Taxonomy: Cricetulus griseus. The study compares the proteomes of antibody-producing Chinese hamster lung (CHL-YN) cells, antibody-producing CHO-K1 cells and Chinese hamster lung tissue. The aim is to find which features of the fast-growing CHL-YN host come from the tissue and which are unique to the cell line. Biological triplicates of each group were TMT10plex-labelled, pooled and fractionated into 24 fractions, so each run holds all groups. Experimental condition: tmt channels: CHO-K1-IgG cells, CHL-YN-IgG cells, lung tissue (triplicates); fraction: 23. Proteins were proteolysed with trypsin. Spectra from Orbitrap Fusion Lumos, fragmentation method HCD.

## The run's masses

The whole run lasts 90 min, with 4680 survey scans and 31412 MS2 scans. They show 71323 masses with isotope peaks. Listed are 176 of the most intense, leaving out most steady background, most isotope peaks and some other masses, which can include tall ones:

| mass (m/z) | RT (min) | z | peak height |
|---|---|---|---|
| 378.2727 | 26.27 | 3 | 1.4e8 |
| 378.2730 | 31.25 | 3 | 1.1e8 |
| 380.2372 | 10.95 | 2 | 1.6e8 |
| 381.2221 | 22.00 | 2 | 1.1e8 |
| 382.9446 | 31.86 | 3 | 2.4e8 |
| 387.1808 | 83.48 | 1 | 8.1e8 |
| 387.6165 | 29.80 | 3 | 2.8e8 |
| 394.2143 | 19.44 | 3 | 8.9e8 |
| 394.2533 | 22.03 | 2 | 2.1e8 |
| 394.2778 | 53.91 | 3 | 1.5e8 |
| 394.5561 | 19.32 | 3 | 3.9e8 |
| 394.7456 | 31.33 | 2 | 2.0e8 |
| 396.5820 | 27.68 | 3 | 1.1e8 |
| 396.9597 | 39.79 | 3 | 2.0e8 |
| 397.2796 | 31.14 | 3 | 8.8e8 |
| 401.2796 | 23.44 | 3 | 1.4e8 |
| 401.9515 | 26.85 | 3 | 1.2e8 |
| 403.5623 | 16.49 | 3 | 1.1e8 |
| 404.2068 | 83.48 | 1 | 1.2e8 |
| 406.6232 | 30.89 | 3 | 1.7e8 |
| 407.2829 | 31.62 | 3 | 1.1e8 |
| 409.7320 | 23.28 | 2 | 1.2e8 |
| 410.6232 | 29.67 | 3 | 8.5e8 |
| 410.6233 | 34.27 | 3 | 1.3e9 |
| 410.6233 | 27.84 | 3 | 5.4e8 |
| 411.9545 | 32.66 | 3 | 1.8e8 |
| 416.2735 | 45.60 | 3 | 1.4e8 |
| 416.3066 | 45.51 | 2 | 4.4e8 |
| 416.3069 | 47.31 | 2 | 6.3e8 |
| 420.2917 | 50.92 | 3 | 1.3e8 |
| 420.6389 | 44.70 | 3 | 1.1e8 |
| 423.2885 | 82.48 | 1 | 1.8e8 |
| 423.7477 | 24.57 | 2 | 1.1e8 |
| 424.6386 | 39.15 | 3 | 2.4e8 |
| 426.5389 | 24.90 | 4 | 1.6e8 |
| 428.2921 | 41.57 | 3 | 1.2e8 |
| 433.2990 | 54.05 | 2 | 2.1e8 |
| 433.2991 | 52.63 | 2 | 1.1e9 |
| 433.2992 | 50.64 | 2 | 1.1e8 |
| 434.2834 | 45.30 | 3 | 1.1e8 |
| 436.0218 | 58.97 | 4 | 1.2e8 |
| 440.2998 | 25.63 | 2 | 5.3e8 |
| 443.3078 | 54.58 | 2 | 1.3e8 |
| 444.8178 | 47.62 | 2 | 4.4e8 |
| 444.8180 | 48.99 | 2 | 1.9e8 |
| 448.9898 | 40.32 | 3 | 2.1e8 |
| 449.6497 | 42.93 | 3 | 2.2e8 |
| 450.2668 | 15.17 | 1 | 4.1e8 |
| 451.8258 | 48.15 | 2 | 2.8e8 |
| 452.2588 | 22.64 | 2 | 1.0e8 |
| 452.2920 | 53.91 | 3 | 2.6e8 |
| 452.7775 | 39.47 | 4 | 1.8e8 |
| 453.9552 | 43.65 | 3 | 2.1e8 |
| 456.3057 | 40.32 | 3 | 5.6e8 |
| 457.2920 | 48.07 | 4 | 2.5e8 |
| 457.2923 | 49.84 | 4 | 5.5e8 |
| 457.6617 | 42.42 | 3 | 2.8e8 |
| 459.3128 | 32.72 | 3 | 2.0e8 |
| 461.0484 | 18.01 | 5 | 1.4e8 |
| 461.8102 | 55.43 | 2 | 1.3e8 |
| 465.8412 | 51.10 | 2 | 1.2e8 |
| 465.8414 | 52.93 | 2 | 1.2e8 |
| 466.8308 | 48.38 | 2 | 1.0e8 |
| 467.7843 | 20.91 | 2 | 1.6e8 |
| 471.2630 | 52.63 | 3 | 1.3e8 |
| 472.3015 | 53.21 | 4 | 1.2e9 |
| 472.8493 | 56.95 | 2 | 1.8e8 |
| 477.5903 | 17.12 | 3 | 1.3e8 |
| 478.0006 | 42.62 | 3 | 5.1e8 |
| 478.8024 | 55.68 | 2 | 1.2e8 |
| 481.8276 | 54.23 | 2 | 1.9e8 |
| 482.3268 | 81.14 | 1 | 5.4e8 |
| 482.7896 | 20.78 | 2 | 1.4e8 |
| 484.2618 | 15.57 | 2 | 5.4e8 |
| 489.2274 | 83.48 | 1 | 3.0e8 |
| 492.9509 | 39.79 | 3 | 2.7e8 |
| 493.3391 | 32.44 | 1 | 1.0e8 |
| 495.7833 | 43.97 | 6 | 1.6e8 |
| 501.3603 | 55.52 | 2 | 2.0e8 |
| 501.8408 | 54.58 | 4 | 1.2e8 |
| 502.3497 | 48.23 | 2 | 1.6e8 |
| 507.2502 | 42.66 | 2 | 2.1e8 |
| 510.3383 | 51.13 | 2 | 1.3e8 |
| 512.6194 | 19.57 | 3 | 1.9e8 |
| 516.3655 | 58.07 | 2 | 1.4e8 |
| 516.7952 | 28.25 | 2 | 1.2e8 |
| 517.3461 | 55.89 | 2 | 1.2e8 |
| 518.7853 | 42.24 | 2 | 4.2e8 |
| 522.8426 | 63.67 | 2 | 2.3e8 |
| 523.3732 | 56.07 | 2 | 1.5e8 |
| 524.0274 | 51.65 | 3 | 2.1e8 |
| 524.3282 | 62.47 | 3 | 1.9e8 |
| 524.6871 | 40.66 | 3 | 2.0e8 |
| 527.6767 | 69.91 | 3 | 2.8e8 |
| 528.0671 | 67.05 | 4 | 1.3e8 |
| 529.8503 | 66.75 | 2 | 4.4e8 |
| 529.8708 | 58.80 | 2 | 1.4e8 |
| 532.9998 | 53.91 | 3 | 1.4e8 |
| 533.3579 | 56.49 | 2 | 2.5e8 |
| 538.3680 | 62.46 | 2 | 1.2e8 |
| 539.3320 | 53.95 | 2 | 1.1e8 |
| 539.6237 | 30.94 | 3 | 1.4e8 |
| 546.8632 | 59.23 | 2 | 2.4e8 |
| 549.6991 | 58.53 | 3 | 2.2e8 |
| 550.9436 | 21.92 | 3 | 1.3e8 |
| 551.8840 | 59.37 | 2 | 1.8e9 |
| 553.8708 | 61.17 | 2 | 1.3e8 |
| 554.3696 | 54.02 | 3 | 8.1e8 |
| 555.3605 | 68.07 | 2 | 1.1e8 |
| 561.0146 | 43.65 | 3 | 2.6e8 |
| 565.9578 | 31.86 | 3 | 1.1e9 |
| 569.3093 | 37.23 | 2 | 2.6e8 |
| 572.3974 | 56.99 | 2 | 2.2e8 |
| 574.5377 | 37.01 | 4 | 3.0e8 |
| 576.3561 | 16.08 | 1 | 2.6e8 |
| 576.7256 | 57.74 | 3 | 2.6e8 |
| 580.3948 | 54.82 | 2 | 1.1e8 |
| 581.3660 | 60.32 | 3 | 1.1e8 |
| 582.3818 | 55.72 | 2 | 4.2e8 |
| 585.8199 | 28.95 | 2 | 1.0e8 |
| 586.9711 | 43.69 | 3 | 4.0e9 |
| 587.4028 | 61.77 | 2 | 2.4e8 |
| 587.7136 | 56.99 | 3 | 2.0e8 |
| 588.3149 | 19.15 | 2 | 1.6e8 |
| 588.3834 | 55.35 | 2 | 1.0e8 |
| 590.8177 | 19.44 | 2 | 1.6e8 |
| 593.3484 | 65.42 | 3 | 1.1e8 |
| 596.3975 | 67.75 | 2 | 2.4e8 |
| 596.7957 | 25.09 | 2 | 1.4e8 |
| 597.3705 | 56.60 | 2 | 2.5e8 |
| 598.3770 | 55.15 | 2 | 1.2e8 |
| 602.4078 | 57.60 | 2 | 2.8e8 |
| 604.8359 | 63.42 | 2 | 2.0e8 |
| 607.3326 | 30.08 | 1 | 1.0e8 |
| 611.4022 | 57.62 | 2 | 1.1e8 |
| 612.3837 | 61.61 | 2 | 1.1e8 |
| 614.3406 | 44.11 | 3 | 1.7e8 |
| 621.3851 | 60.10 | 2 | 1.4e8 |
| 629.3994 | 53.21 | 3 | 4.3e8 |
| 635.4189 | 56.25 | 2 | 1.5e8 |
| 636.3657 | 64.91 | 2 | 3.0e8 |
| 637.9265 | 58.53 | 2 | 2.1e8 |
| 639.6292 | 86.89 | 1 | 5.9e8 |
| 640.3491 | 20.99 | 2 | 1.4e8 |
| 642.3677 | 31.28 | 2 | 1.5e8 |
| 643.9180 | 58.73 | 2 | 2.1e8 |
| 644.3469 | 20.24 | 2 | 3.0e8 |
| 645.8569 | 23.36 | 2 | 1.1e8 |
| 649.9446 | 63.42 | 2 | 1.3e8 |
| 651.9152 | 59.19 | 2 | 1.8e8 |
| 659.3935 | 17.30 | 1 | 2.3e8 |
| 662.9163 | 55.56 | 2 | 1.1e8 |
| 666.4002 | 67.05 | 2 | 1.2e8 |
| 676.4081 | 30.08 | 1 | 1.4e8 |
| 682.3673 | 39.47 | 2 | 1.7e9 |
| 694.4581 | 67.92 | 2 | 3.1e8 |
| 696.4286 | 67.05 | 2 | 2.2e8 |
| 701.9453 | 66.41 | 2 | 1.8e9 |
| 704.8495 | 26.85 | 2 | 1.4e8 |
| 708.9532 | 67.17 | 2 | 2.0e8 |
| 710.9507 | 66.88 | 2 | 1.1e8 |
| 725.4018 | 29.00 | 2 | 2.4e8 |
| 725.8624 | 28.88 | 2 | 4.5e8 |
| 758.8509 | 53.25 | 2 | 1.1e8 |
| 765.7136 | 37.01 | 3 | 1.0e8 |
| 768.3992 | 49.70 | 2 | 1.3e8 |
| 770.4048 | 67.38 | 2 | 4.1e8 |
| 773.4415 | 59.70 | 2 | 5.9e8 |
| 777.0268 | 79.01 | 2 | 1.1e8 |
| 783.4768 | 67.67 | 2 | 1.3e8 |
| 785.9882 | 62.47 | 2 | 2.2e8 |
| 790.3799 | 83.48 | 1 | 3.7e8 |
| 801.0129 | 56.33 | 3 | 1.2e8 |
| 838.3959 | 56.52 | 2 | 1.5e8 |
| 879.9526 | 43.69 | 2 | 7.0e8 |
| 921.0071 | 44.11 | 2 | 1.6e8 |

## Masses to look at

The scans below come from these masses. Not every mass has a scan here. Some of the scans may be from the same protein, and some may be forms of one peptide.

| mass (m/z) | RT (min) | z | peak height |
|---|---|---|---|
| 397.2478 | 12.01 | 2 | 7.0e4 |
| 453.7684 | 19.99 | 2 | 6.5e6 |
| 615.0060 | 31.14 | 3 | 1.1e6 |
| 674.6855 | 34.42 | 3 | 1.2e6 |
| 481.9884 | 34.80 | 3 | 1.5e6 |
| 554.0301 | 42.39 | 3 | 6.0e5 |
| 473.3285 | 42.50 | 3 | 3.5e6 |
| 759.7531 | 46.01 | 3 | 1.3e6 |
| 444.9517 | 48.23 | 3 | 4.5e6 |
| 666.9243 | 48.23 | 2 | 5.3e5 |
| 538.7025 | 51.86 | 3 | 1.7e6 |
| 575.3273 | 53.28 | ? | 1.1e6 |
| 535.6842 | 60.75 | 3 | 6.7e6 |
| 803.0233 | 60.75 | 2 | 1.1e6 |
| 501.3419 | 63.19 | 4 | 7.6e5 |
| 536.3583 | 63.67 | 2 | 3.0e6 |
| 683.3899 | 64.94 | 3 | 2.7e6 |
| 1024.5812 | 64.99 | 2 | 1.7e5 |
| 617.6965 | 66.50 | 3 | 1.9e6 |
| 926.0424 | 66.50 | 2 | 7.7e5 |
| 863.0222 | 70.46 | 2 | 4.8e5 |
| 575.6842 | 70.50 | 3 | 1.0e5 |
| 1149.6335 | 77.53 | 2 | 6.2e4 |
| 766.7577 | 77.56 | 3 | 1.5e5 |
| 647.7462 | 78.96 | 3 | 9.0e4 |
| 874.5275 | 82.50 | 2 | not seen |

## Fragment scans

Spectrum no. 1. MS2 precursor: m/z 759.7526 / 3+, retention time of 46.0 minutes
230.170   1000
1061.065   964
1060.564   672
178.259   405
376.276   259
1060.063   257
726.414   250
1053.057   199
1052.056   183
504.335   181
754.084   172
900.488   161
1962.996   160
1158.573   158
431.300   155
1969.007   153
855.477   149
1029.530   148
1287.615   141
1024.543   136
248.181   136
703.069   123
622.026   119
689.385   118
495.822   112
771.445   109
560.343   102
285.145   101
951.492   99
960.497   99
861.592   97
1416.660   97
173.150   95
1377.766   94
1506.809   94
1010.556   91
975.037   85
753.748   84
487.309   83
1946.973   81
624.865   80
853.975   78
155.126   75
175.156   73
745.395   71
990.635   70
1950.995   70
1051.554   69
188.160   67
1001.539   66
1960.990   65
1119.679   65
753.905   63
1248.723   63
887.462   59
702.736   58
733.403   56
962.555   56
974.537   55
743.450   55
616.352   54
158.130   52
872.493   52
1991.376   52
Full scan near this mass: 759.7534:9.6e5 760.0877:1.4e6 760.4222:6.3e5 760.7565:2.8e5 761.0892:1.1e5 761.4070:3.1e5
First choice: (tmt)-ALEK(succ)EEEEEK(tmt)QK(tmt) [0.85]
Peak identities: cleaved tag = 230.17; y1 = 376.28; y3²⁺ = 431.30; y2-NH3 = 487.31; y4²⁺ = 495.82; y2 = 504.34; y5²⁺ = 560.34; y6-NH3²⁺ = 616.35; y6²⁺ = 624.87; y7²⁺ = 689.39; a4 = 743.45; y8-NH3²⁺ = 745.40; prec-H2O³⁺ = 753.75; y8²⁺ = 753.91; prec-NH3³⁺ = 754.08; b4 = 771.45; y3 = 861.59; a5 = 872.49; b10²⁺ = 887.46; b5 = 900.49; b11²⁺ = 951.49; y4 = 990.64; a6 = 1001.54; b6 = 1029.53; y5 = 1119.68; b7 = 1158.57; y6 = 1248.72; b8 = 1287.62; y7 = 1377.77; b9 = 1416.66; y8 = 1506.81

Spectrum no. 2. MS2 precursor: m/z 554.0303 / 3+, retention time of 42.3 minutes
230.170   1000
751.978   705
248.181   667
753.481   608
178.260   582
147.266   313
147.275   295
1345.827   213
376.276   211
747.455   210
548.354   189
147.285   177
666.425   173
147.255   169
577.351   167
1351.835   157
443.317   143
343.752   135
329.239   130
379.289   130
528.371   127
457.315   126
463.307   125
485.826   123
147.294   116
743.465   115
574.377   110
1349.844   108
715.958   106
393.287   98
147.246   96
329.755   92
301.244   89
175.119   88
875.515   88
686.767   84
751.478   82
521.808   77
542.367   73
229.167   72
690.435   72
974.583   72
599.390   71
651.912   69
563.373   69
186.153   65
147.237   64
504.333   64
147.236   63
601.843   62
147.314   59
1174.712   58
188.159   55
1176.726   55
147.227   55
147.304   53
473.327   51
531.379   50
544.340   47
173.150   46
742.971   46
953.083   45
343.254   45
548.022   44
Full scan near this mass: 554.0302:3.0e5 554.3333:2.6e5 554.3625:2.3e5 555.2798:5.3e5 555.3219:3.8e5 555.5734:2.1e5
First choice: (tmt)-VK(tmt)VQGLNSK(tmt) [0.99]
Peak identities: cleaved tag = 230.17; a1 = 301.24; b1 = 329.24; b2²⁺ = 343.75; y1 = 376.28; b3²⁺ = 393.29; b4²⁺ = 457.32; y2 = 463.31; b5²⁺ = 485.83; b6²⁺ = 542.37; prec-H2O³⁺ = 548.02; prec-NH3³⁺ = 548.35; y3 = 577.35; b7²⁺ = 599.39; y8²⁺ = 666.43; y4 = 690.44; y5 = 747.46; y6 = 875.52; y7 = 974.58

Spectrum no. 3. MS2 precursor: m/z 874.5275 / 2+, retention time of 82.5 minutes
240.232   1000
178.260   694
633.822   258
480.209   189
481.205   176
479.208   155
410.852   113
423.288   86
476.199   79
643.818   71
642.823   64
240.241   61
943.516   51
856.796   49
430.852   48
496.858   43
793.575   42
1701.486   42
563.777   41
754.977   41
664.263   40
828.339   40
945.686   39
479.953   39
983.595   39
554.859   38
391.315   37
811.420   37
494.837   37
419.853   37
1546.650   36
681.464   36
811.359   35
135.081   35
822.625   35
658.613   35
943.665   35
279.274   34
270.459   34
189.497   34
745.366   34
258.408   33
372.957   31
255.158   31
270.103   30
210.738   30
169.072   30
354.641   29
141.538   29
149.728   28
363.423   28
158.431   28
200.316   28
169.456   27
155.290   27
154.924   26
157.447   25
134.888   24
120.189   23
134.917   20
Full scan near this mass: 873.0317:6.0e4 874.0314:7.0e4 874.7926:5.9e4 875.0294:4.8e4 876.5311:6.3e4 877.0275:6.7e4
First choice: no reliable match

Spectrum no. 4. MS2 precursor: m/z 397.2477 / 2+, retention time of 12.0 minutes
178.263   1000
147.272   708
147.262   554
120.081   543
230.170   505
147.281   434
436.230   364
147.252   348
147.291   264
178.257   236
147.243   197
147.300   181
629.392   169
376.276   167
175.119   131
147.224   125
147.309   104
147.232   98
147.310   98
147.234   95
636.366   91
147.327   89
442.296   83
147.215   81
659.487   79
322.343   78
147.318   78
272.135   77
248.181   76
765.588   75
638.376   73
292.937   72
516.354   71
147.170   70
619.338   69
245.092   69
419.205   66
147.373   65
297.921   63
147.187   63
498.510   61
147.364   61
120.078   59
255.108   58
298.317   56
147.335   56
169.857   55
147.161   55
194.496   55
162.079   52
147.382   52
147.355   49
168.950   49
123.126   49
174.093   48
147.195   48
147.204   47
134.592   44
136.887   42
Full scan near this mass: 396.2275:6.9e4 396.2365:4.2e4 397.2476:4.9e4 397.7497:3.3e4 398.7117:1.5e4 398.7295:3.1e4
First choice: not identified

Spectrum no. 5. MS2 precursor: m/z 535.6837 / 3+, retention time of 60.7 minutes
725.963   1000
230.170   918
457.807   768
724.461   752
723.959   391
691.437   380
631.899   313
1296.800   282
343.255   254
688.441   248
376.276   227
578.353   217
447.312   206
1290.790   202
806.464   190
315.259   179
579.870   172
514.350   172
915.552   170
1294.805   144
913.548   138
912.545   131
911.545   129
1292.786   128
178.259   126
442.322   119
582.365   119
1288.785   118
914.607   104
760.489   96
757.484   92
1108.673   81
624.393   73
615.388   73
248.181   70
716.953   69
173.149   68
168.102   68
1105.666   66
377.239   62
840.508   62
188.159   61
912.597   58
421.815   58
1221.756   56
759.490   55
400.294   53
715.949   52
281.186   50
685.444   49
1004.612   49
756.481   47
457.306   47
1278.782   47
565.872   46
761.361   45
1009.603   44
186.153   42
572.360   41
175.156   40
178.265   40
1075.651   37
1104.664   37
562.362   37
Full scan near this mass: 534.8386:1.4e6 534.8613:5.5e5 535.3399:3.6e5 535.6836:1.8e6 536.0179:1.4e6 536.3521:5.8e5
First choice: (tmt)-IVK(tmt)DLMAK(tmt) [0.99]
Peak identities: cleaved tag = 230.17; a1 = 315.26; b1 = 343.26; y1 = 376.28; b3²⁺ = 400.29; b2 = 442.32; y2 = 447.31; b4²⁺ = 457.81; b5²⁺ = 514.35; internal-VK(tmt)D = 572.36; y3 = 578.35; b6²⁺ = 579.87; y6²⁺ = 582.37; b7²⁺ = 615.39; y7²⁺ = 631.90; internal-VK(tmt)DL = 685.44; y4 = 691.44; y5 = 806.46; b4 = 914.61

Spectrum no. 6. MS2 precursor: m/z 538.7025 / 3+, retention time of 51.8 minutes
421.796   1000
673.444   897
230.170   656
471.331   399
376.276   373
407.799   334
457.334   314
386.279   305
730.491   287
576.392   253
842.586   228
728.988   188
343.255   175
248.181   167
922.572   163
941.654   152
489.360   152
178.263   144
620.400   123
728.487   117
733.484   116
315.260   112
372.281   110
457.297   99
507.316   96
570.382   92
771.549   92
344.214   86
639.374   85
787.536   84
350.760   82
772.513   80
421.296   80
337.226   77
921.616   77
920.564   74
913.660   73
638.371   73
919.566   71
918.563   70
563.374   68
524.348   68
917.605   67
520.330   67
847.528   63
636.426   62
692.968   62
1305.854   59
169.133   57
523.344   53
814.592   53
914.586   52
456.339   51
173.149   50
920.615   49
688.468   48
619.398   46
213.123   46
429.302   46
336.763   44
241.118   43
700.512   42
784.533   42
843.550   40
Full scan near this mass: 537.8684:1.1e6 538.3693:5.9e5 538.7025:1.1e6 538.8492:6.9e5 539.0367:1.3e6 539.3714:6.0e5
First choice: (tmt)-IK(tmt)AAVPSIK(tmt) [0.99]
Peak identities: cleaved tag = 230.17; a1 = 315.26; y4²⁺ = 337.23; b1 = 343.26; b2²⁺ = 350.76; y1 = 376.28; b3²⁺ = 386.28; b4²⁺ = 421.80; internal-K(tmt)A = 429.30; b5²⁺ = 471.33; y2 = 489.36; b7²⁺ = 563.37; y3 = 576.39; y8²⁺ = 636.43; y4 = 673.44; b2 = 700.51; b3 = 771.55; y5 = 772.51; a4 = 814.59; b4 = 842.59; y6 = 843.55; a5 = 913.66; y7 = 914.59; b5 = 941.65

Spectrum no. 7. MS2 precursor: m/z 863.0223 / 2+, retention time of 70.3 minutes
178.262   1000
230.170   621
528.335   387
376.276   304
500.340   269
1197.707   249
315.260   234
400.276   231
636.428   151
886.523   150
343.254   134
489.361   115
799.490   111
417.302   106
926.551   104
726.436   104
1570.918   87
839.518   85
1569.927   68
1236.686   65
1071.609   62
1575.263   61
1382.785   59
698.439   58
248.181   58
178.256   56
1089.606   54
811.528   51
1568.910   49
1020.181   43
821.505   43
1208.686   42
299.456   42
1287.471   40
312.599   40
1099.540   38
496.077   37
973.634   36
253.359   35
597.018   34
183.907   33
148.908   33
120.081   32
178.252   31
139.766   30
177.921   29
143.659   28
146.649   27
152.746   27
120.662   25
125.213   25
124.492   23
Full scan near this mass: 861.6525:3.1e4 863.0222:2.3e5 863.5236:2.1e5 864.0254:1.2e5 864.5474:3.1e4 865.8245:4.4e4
First choice: (tmt)-IGQPTISYFLK(tmt) [0.99]
Peak identities: imm(F) = 120.08; cleaved tag = 230.17; a1 = 315.26; b1 = 343.25; y1 = 376.28; b2 = 400.28; y2 = 489.36; a3 = 500.34; b3 = 528.34; y3 = 636.43; a5 = 698.44; b5 = 726.44; y4 = 799.49; a6 = 811.53; b6-H2O = 821.51; b6 = 839.52; y5 = 886.52; b7 = 926.55; b8-H2O = 1071.61; b8 = 1089.61; y8 = 1197.71; a9 = 1208.69; b9 = 1236.69; y10 = 1382.79

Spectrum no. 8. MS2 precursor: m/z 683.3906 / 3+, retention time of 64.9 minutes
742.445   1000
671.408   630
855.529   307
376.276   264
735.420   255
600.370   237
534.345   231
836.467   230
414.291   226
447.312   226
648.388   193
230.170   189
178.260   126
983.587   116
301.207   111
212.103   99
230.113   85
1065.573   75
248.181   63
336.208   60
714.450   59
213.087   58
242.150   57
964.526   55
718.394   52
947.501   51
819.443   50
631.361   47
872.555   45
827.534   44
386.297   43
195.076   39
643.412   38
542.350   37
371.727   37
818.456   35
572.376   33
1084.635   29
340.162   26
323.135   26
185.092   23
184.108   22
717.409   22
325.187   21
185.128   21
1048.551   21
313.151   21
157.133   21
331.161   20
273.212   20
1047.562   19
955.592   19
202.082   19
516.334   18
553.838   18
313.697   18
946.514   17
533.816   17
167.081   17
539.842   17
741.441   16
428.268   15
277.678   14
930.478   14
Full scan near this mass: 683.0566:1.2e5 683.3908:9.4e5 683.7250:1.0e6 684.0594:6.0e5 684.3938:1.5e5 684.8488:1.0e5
First choice: (tmt)-AIWAALQTQTSNSAK(tmt) [0.99]
Peak identities: internal-AL-CO = 157.13; internal-AL = 185.13; internal-SN = 202.08; internal-QT-H2O = 212.10; internal-QT = 230.11; cleaved tag = 230.17; internal-LQ = 242.15; a1 = 273.21; b1 = 301.21; internal-TQT-H2O = 313.15; internal-TQT = 331.16; y1 = 376.28; a2 = 386.30; b2 = 414.29; y2 = 447.31; y3-H2O = 516.33; y3 = 534.35; a3 = 572.38; b3 = 600.37; y4-NH3 = 631.36; a4 = 643.41; y4 = 648.39; b4 = 671.41; a5 = 714.45; y5-H2O = 717.41; y5-NH3 = 718.39; y5 = 735.42; b5 = 742.45; y6-H2O = 818.46; y6-NH3 = 819.44; a6 = 827.53; y6 = 836.47; b6 = 855.53; y7-H2O = 946.51; y7-NH3 = 947.50; a7 = 955.59; y7 = 964.53; b7 = 983.59; y8-H2O = 1047.56; y8-NH3 = 1048.55; y8 = 1065.57; b8 = 1084.64

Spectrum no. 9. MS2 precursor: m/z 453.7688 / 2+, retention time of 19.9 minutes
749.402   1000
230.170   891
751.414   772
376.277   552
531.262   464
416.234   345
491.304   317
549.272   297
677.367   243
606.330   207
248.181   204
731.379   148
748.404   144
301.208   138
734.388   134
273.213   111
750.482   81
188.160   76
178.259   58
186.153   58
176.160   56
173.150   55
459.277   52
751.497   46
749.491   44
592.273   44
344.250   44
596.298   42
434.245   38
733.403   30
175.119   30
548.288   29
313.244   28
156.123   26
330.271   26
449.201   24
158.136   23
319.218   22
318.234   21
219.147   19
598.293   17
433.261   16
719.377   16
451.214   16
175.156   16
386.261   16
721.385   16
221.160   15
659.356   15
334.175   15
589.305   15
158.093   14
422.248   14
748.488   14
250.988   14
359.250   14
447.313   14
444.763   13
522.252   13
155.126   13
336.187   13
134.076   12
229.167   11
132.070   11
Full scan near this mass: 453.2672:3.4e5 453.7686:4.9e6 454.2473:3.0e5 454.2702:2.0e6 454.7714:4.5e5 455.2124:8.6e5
First choice: no peptide assigned

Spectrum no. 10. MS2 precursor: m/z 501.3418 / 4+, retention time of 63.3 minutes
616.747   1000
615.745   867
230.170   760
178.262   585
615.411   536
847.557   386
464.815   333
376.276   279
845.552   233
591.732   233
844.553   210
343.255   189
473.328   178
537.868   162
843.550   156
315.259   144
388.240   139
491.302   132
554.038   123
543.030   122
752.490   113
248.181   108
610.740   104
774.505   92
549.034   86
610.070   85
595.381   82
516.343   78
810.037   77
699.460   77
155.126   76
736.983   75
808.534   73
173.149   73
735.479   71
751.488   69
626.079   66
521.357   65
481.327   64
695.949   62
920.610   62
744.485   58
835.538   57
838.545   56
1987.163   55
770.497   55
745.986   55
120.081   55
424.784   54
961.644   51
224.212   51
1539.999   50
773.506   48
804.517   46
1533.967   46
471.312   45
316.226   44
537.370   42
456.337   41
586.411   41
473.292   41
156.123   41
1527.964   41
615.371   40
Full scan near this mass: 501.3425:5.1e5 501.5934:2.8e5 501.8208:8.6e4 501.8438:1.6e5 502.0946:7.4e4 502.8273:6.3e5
First choice: (tmt)-IIK(tmt)DILK(tmt)DK(tmt) [0.99]
Peak identities: cleaved tag = 230.17; a1 = 315.26; b1 = 343.26; y1 = 376.28; y3²⁺ = 424.78; b2 = 456.34; b4²⁺ = 464.82; y2-H2O = 473.29; y4²⁺ = 481.33; y2 = 491.30; y7³⁺ = 516.34; b5²⁺ = 521.36; y5²⁺ = 537.87; b8³⁺ = 543.03; y8³⁺ = 554.04; y6²⁺ = 595.38; internal-IK(tmt)DI = 699.46; y4 = 961.64

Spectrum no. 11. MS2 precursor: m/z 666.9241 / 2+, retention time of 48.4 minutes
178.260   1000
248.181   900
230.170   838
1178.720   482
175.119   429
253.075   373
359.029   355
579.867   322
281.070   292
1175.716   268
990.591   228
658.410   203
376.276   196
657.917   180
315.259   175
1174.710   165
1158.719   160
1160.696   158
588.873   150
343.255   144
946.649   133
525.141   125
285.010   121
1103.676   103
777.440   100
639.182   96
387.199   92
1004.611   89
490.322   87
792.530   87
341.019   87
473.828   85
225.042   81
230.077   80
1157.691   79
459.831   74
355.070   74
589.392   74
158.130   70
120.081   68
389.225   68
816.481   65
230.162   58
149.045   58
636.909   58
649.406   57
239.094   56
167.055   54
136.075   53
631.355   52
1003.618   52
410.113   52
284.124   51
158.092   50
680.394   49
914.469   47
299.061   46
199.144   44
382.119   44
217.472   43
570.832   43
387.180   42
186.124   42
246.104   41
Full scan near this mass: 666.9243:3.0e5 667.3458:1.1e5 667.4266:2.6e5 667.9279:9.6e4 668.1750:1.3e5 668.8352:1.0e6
First choice: (tmt)-IFVK(tmt)PDR [0.85]
Peak identities: imm(F) = 120.08; y1-NH3 = 158.09; y1 = 175.12; cleaved tag = 230.17; a1 = 315.26; b1 = 343.26; y3 = 387.20; b4²⁺ = 473.83; b2 = 490.32; b6²⁺ = 579.87; b3 = 589.39; prec-H2O²⁺ = 657.92; prec-NH3²⁺ = 658.41; b4 = 946.65; y6 = 990.59; b6 = 1158.72

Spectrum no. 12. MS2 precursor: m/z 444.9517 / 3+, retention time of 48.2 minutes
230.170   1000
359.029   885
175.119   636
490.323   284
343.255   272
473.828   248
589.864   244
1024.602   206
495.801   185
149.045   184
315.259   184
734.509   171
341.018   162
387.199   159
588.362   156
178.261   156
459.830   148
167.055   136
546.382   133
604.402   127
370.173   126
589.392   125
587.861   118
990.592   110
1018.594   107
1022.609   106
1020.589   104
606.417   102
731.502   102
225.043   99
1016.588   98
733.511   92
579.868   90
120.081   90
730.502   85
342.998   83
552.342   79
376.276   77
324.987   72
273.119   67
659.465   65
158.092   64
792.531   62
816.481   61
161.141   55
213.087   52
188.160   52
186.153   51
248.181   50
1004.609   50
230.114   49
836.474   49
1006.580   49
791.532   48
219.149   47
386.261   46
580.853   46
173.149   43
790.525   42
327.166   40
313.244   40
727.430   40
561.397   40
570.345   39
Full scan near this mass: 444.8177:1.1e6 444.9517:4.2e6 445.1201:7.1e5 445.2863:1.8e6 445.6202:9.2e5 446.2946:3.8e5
The same neutral mass as scan 11, at another charge and at about the same time. Shared peaks include that scan's b1, b2, b3, b4²⁺, b6²⁺, y1, y3 and y6.
First choice: (tmt)-IFVK(tmt)PDR [0.95]
Peak identities: imm(F) = 120.08; y1-NH3 = 158.09; y1 = 175.12; cleaved tag = 230.17; y2-NH3 = 273.12; a1 = 315.26; b1 = 343.26; y3-NH3 = 370.17; y3 = 387.20; b4²⁺ = 473.83; b2 = 490.32; y6²⁺ = 495.80; a3 = 561.40; internal-K(tmt)PD = 570.35; b6²⁺ = 579.87; b3 = 589.39; internal-FVK(tmt) = 604.40; y4-NH3 = 727.43; y6 = 990.59

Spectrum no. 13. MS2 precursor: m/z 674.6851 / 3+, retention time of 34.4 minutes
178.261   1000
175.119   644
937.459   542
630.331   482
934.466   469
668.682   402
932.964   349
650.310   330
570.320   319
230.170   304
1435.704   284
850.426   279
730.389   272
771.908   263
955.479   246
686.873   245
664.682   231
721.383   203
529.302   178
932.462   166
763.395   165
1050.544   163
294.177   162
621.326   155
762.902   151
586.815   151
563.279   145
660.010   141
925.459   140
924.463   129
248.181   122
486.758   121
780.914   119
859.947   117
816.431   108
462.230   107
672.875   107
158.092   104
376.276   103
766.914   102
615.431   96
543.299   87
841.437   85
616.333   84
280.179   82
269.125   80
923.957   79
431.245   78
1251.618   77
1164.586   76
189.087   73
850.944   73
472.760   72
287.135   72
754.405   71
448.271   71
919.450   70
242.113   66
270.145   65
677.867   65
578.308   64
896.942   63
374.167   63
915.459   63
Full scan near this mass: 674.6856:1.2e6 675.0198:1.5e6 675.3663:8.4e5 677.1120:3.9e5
First choice: (tmt)-GGSRPSSNLSSLSTASER [0.99]
Peak identities: y1-NH3 = 158.09; y1 = 175.12; internal-ST = 189.09; cleaved tag = 230.17; y2-NH3 = 287.14; b4²⁺ = 294.18; y3-NH3 = 374.17; b3 = 431.25; y4 = 462.23; b8²⁺ = 486.76; b9²⁺ = 543.30; y5 = 563.28; b4-NH3 = 570.32; b10²⁺ = 586.82; b11-H2O²⁺ = 621.33; b11²⁺ = 630.33; y6 = 650.31; prec-H2O³⁺ = 668.68; b12-H2O²⁺ = 677.87; b12²⁺ = 686.87; b13-H2O²⁺ = 721.38; b13²⁺ = 730.39; b6-NH3 = 754.41; y7 = 763.40; b14-H2O²⁺ = 771.91; b14²⁺ = 780.91; b15²⁺ = 816.43; b7-NH3 = 841.44; y8 = 850.43; b16-H2O²⁺ = 850.94; b16²⁺ = 859.95; b17-H2O²⁺ = 915.46; y9-H2O = 919.45; b17²⁺ = 924.46; y9 = 937.46; b8-NH3 = 955.48; y10 = 1050.54; y11 = 1164.59; y12 = 1251.62; y14 = 1435.70

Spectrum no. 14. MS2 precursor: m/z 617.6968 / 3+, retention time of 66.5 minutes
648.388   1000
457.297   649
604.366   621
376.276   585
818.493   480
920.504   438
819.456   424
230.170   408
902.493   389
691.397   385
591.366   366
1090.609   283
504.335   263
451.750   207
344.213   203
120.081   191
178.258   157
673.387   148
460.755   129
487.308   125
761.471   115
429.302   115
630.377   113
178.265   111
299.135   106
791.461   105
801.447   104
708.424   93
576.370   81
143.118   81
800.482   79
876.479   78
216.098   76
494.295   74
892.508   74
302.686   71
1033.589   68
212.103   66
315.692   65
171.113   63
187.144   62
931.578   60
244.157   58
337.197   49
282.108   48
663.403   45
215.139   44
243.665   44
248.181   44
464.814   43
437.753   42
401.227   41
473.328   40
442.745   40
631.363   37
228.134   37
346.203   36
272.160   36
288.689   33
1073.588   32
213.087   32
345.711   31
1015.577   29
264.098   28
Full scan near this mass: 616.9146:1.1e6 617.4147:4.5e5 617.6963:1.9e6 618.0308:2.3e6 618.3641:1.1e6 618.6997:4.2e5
First choice: (tmt)-NLFSQTLGLGSQK(tmt) [0.99]
Peak identities: imm(F) = 120.08; internal-LG-CO = 143.12; internal-LG = 171.11; internal-TL-CO = 187.14; internal-TL = 215.14; internal-SQ = 216.10; internal-GLG = 228.13; cleaved tag = 230.17; y2-NH3²⁺ = 244.16; internal-TLG = 272.16; y4-H2O²⁺ = 315.69; b1 = 344.21; y1 = 376.28; a2 = 429.30; b2 = 457.30; y2-NH3 = 487.31; y2 = 504.34; a3 = 576.37; y3 = 591.37; b3 = 604.37; y4-H2O = 630.38; y4-NH3 = 631.36; y4 = 648.39; a4 = 663.40; b4-H2O = 673.39; b4 = 691.40; y5 = 761.47; a5 = 791.46; y6-H2O = 800.48; b5-H2O = 801.45; y6 = 818.49; b5 = 819.46; a6 = 892.51; b6-H2O = 902.49; b6 = 920.50; y7 = 931.58; b7-H2O = 1015.58; b7 = 1033.59; b8-NH3 = 1073.59; b8 = 1090.61

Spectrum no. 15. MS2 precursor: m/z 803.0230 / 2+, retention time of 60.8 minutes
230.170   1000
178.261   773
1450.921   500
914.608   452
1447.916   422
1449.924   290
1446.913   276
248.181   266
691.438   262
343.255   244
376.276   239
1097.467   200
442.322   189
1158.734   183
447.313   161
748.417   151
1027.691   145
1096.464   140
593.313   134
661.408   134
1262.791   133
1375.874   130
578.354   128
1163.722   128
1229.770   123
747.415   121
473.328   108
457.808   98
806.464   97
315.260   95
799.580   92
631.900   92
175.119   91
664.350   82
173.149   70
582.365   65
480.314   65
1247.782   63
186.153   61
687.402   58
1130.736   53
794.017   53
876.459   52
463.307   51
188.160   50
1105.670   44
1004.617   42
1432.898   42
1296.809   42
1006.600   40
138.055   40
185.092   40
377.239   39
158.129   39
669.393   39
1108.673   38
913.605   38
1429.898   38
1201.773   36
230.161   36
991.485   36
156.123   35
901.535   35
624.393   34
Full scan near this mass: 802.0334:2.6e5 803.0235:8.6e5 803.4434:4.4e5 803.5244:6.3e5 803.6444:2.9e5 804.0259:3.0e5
The same neutral mass as scan 5, in a different charge state and at about the same time. The peaks in common include scan 5's b4²⁺, y1, y2, y3, y4, y5, y6²⁺ and y7²⁺.
First choice: (tmt)-IVK(tmt)DLMAK(tmt) [0.99]
Peak identities: cleaved tag = 230.17; a1 = 315.26; b1 = 343.26; y1 = 376.28; b2 = 442.32; y2 = 447.31; b4²⁺ = 457.81; y3 = 578.35; y6²⁺ = 582.37; y7²⁺ = 631.90; y4 = 691.44; prec-H2O²⁺ = 794.02; b3 = 799.58; y5 = 806.46; b4 = 914.61; b5 = 1027.69; a6 = 1130.74; b6 = 1158.73; y6 = 1163.72; a7 = 1201.77; b7 = 1229.77; y7 = 1262.79

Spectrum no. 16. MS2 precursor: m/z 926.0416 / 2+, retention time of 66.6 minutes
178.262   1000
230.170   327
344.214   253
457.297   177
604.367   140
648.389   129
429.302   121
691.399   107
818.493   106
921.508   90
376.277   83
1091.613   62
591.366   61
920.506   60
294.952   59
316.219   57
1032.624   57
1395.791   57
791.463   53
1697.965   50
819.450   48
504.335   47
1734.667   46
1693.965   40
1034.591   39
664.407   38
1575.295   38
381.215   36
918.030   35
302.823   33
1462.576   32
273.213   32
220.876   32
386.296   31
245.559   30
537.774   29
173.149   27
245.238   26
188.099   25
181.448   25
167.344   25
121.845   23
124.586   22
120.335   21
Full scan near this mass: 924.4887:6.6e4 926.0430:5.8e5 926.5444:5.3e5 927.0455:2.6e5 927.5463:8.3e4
Same neutral mass as scan 14, at another charge and at about the same time. Shared peaks include scan 14's b4, b5, b6, y1, y2, y3, y4 and y6.
First choice: (tmt)-NLFSQTLGLGSQK(tmt) [0.99]
Peak identities: cleaved tag = 230.17; a1 = 316.22; b1 = 344.21; y1 = 376.28; a2 = 429.30; b2 = 457.30; y2 = 504.34; y3 = 591.37; b3 = 604.37; y4 = 648.39; b4 = 691.40; a5 = 791.46; y6 = 818.49; b5 = 819.45; b6 = 920.51; y8 = 1032.62

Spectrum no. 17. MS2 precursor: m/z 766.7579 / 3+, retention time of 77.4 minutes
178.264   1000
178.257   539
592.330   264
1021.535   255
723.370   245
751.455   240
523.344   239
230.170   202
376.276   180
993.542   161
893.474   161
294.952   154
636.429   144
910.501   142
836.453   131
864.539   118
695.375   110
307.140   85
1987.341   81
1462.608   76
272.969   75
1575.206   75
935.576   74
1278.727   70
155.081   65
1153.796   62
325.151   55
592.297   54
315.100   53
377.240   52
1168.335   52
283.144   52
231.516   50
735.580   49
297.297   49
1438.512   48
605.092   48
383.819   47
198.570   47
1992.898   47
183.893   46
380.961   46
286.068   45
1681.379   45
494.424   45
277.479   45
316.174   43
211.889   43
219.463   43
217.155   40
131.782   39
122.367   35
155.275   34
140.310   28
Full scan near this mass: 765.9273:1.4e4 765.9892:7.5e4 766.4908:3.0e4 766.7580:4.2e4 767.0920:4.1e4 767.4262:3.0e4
First choice: (tmt)-FTNMLGQPGSTALDLFK(tmt) [0.99]
Peak identities: cleaved tag = 230.17; y1 = 376.28; b1 = 377.24; y2 = 523.34; b3 = 592.33; y3 = 636.43; a4 = 695.38; b4 = 723.37; y4 = 751.46; b5 = 836.45; y5 = 864.54; b6 = 893.47; y6 = 935.58; a7 = 993.54; b7 = 1021.54

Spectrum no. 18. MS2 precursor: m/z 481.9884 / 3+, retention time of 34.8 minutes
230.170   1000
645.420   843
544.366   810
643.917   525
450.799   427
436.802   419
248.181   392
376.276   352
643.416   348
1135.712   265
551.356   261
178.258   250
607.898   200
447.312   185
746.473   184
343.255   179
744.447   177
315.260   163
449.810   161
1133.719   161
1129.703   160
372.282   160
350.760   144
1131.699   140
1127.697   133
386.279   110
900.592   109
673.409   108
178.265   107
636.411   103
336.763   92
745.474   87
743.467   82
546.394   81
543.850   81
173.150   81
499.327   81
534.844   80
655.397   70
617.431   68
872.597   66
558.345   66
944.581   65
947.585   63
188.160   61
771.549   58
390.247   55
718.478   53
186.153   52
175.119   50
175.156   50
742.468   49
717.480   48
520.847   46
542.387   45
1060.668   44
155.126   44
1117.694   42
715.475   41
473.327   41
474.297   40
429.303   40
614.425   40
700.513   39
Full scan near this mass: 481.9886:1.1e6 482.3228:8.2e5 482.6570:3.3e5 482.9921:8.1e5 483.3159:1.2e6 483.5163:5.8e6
First choice: (tmt)-IK(tmt)AEPAK(tmt) [0.99]
Peak identities: cleaved tag = 230.17; a1 = 315.26; b1 = 343.26; b2²⁺ = 350.76; y1 = 376.28; b3²⁺ = 386.28; y2-H2O = 429.30; y2 = 447.31; b4²⁺ = 450.80; b5²⁺ = 499.33; b6²⁺ = 534.84; y3 = 544.37; y6²⁺ = 551.36; internal-K(tmt)AE = 558.35; y4-H2O = 655.40; y4 = 673.41; b2 = 700.51; y5 = 744.45; b3 = 771.55; a4 = 872.60; b4 = 900.59

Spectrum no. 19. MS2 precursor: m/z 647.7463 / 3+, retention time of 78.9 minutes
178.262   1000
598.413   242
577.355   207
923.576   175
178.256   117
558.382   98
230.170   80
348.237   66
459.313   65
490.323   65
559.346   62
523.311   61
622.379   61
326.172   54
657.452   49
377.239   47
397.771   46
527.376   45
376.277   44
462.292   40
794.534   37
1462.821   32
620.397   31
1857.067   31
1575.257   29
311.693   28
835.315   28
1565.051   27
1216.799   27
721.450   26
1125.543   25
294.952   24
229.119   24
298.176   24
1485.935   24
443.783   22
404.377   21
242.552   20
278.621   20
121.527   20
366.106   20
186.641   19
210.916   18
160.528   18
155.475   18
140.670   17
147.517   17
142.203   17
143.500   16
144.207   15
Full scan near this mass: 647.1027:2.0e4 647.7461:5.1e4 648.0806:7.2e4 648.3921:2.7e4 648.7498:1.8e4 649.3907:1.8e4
First choice: (tmt)-ILAAPVELALVVM(ox)K(tmt) [0.99]
Peak identities: cleaved tag = 230.17; y3²⁺ = 311.69; internal-PVE = 326.17; y1 = 376.28; y2-CH4SO = 459.31; y2 = 523.31; b3 = 527.38; y3-CH4SO = 558.38; b4 = 598.41; y3 = 622.38; y4-CH4SO = 657.45; y4 = 721.45; b6 = 794.53; b7 = 923.58

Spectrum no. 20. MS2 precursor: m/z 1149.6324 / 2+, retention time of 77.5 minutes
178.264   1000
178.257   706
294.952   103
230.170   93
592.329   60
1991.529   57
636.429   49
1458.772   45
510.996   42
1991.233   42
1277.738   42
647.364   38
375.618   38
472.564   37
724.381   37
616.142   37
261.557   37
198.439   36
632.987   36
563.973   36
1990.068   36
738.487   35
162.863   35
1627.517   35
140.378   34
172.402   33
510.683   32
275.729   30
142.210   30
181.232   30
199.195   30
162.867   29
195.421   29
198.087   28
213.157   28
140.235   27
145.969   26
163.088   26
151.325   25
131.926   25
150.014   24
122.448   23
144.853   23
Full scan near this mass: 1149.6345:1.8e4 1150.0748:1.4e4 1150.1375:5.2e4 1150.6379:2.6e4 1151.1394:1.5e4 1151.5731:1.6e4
First choice: (tmt)-FTNMLGQPGSTALDLFK(tmt) [0.60]
Peak identities: cleaved tag = 230.17; b3 = 592.33; y3 = 636.43; y10 = 1277.74

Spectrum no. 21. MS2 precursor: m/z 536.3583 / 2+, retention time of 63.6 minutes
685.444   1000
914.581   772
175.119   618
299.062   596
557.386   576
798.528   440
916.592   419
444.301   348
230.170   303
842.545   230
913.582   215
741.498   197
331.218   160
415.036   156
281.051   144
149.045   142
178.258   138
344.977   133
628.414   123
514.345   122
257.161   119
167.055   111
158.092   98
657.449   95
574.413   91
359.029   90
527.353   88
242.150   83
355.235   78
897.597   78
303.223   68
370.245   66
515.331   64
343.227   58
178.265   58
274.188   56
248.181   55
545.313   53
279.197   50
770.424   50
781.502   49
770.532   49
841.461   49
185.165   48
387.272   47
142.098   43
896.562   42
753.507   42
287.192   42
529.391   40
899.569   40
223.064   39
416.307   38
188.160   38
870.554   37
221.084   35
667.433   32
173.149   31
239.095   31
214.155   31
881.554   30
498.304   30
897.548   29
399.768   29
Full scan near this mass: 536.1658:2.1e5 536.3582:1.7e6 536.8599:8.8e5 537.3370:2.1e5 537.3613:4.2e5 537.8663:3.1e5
First choice: (tmt)-TLLQLVR [0.99]
Peak identities: y1-NH3 = 158.09; y1 = 175.12; internal-LQ-CO = 214.16; cleaved tag = 230.17; internal-LQ = 242.15; y2-NH3 = 257.16; y2 = 274.19; a1 = 303.22; b1 = 331.22; internal-LLQ = 355.24; y3-NH3 = 370.25; y3 = 387.27; a2 = 416.31; b2 = 444.30; y4-NH3 = 498.30; y4 = 515.33; prec-H2O²⁺ = 527.35; a3 = 529.39; b3 = 557.39; y5 = 628.41; a4 = 657.45; b4-H2O = 667.43; b4 = 685.44; y6 = 741.50; a5 = 770.53; b5-NH3 = 781.50; b5 = 798.53; b6 = 897.60

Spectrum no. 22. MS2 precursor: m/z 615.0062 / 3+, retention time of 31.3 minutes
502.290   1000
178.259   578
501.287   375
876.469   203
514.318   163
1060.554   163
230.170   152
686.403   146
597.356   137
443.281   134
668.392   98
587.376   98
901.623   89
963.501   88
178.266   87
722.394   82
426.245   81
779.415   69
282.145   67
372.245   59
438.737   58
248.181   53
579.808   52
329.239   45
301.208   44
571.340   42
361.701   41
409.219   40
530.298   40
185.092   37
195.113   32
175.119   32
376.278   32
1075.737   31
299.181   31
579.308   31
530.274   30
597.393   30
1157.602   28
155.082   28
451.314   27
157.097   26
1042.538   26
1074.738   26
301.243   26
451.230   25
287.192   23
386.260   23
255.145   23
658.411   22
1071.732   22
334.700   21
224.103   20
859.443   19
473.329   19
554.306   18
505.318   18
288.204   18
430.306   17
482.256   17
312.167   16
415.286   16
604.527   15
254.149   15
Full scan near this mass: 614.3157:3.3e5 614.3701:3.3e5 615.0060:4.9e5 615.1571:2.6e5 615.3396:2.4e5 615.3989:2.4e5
First choice: (tmt)-AAAATAPPSPGPAQPGPR [0.99]
Peak identities: y1 = 175.12; cleaved tag = 230.17; y2-NH3 = 255.15; internal-PPS = 282.15; b1 = 301.21; y3-NH3 = 312.17; y7²⁺ = 361.70; b2 = 372.25; y4-NH3 = 409.22; a3 = 415.29; y4 = 426.25; y9²⁺ = 438.74; b3 = 443.28; internal-PGPAQ = 451.23; y10²⁺ = 482.26; b4 = 514.32; y5 = 554.31; y12²⁺ = 579.31; b5-H2O = 597.36; a6 = 658.41; b6-H2O = 668.39; b6 = 686.40; y7 = 722.39; y8 = 779.42; y9-NH3 = 859.44; y9 = 876.47; y10 = 963.50; y11-H2O = 1042.54; y11 = 1060.55; y12 = 1157.60

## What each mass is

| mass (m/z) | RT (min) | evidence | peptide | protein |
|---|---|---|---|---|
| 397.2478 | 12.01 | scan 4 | unlabelled | - |
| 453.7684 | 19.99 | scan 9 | unlabelled | - |
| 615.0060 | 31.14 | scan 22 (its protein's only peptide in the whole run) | (tmt)-AAAATAPPSPGPAQPGPR | Sterile alpha motif domain containing 1 (A0A8C2MD43) (rests on one peptide) |
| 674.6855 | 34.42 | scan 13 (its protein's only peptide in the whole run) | (tmt)-GGSRPSSNLSSLSTASER | Brd9 (rests on one peptide) |
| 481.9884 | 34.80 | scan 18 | (tmt)-IK(tmt)AEPAK(tmt) | PGK1 |
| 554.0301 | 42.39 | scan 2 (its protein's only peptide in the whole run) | (tmt)-VK(tmt)VQGLNSK(tmt) | Flnc (rests on one peptide) |
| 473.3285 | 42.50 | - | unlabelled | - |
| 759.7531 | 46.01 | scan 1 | (tmt)-ALEK(succ)EEEEEK(tmt)QK(tmt) | Pre-mRNA-processing factor 40 homolog A (G3IDS0) |
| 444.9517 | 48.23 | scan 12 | (tmt)-IFVK(tmt)PDR | Mrpl11 |
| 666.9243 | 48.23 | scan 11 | (tmt)-IFVK(tmt)PDR | Mrpl11 |
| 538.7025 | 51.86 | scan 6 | (tmt)-IK(tmt)AAVPSIK(tmt) | PGK1 |
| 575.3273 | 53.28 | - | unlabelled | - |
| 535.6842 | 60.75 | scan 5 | (tmt)-IVK(tmt)DLMAK(tmt) | PGK1 |
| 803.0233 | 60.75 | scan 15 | (tmt)-IVK(tmt)DLMAK(tmt) | PGK1 |
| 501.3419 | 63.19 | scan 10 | (tmt)-IIK(tmt)DILK(tmt)DK(tmt) | Pre-mRNA-processing factor 40 homolog A (G3IDS0) |
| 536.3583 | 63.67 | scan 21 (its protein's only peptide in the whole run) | (tmt)-TLLQLVR | NADH dehydrogenase [ubiquinone] 1 beta subcomplex subunit 1 (A0A9J7G2U0) (rests on one peptide) |
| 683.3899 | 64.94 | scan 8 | (tmt)-AIWAALQTQTSNSAK(tmt) | Uggt1 |
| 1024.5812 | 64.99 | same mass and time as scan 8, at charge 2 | (tmt)-AIWAALQTQTSNSAK(tmt) | Uggt1 |
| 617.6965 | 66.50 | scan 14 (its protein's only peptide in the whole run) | (tmt)-NLFSQTLGLGSQK(tmt) | Sirt2 (rests on one peptide) |
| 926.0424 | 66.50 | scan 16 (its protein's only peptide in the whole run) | (tmt)-NLFSQTLGLGSQK(tmt) | Sirt2 (rests on one peptide) |
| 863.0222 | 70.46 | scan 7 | (tmt)-IGQPTISYFLK(tmt) | Mrpl11 |
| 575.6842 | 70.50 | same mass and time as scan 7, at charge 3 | (tmt)-IGQPTISYFLK(tmt) | Mrpl11 |
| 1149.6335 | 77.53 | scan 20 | (tmt)-FTNMLGQPGSTALDLFK(tmt) (uncertain) | Pre-mRNA-processing factor 40 homolog A (G3IDS0), if the peptide is right |
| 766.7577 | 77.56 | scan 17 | (tmt)-FTNMLGQPGSTALDLFK(tmt) | Pre-mRNA-processing factor 40 homolog A (G3IDS0) |
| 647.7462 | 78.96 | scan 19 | (tmt)-ILAAPVELALVVM(ox)K(tmt) | Uggt1 |
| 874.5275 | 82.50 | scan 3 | unlabelled | - |

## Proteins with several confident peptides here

- Scans 1, 10 and 17: 3 peptides of Pre-mRNA-processing factor 40 homolog A (I79_021853, G3IDS0). These scans cover residues 470-481, 529-545 and 561-569 of its 714 residues. Scan 20 may belong here too.
- Scans 5, 6, 15 and 18: 3 peptides of Phosphoglycerate kinase 1 (PGK1, P50310). These scans cover residues 40-48, 140-146 and 265-272 of its 417 residues.
- Scans 7, 11 and 12: 2 peptides of Large ribosomal subunit protein uL11m (Mrpl11, G3I2H2). These scans cover residues 70-76 and 82-92 of its 192 residues.
- Scans 8 and 19: 2 peptides of UDP-glucose:glycoprotein glucosyltransferase 1 (Uggt1, A0A9J7EYJ7). These scans cover residues 344-357 and 823-837 of its 1555 residues.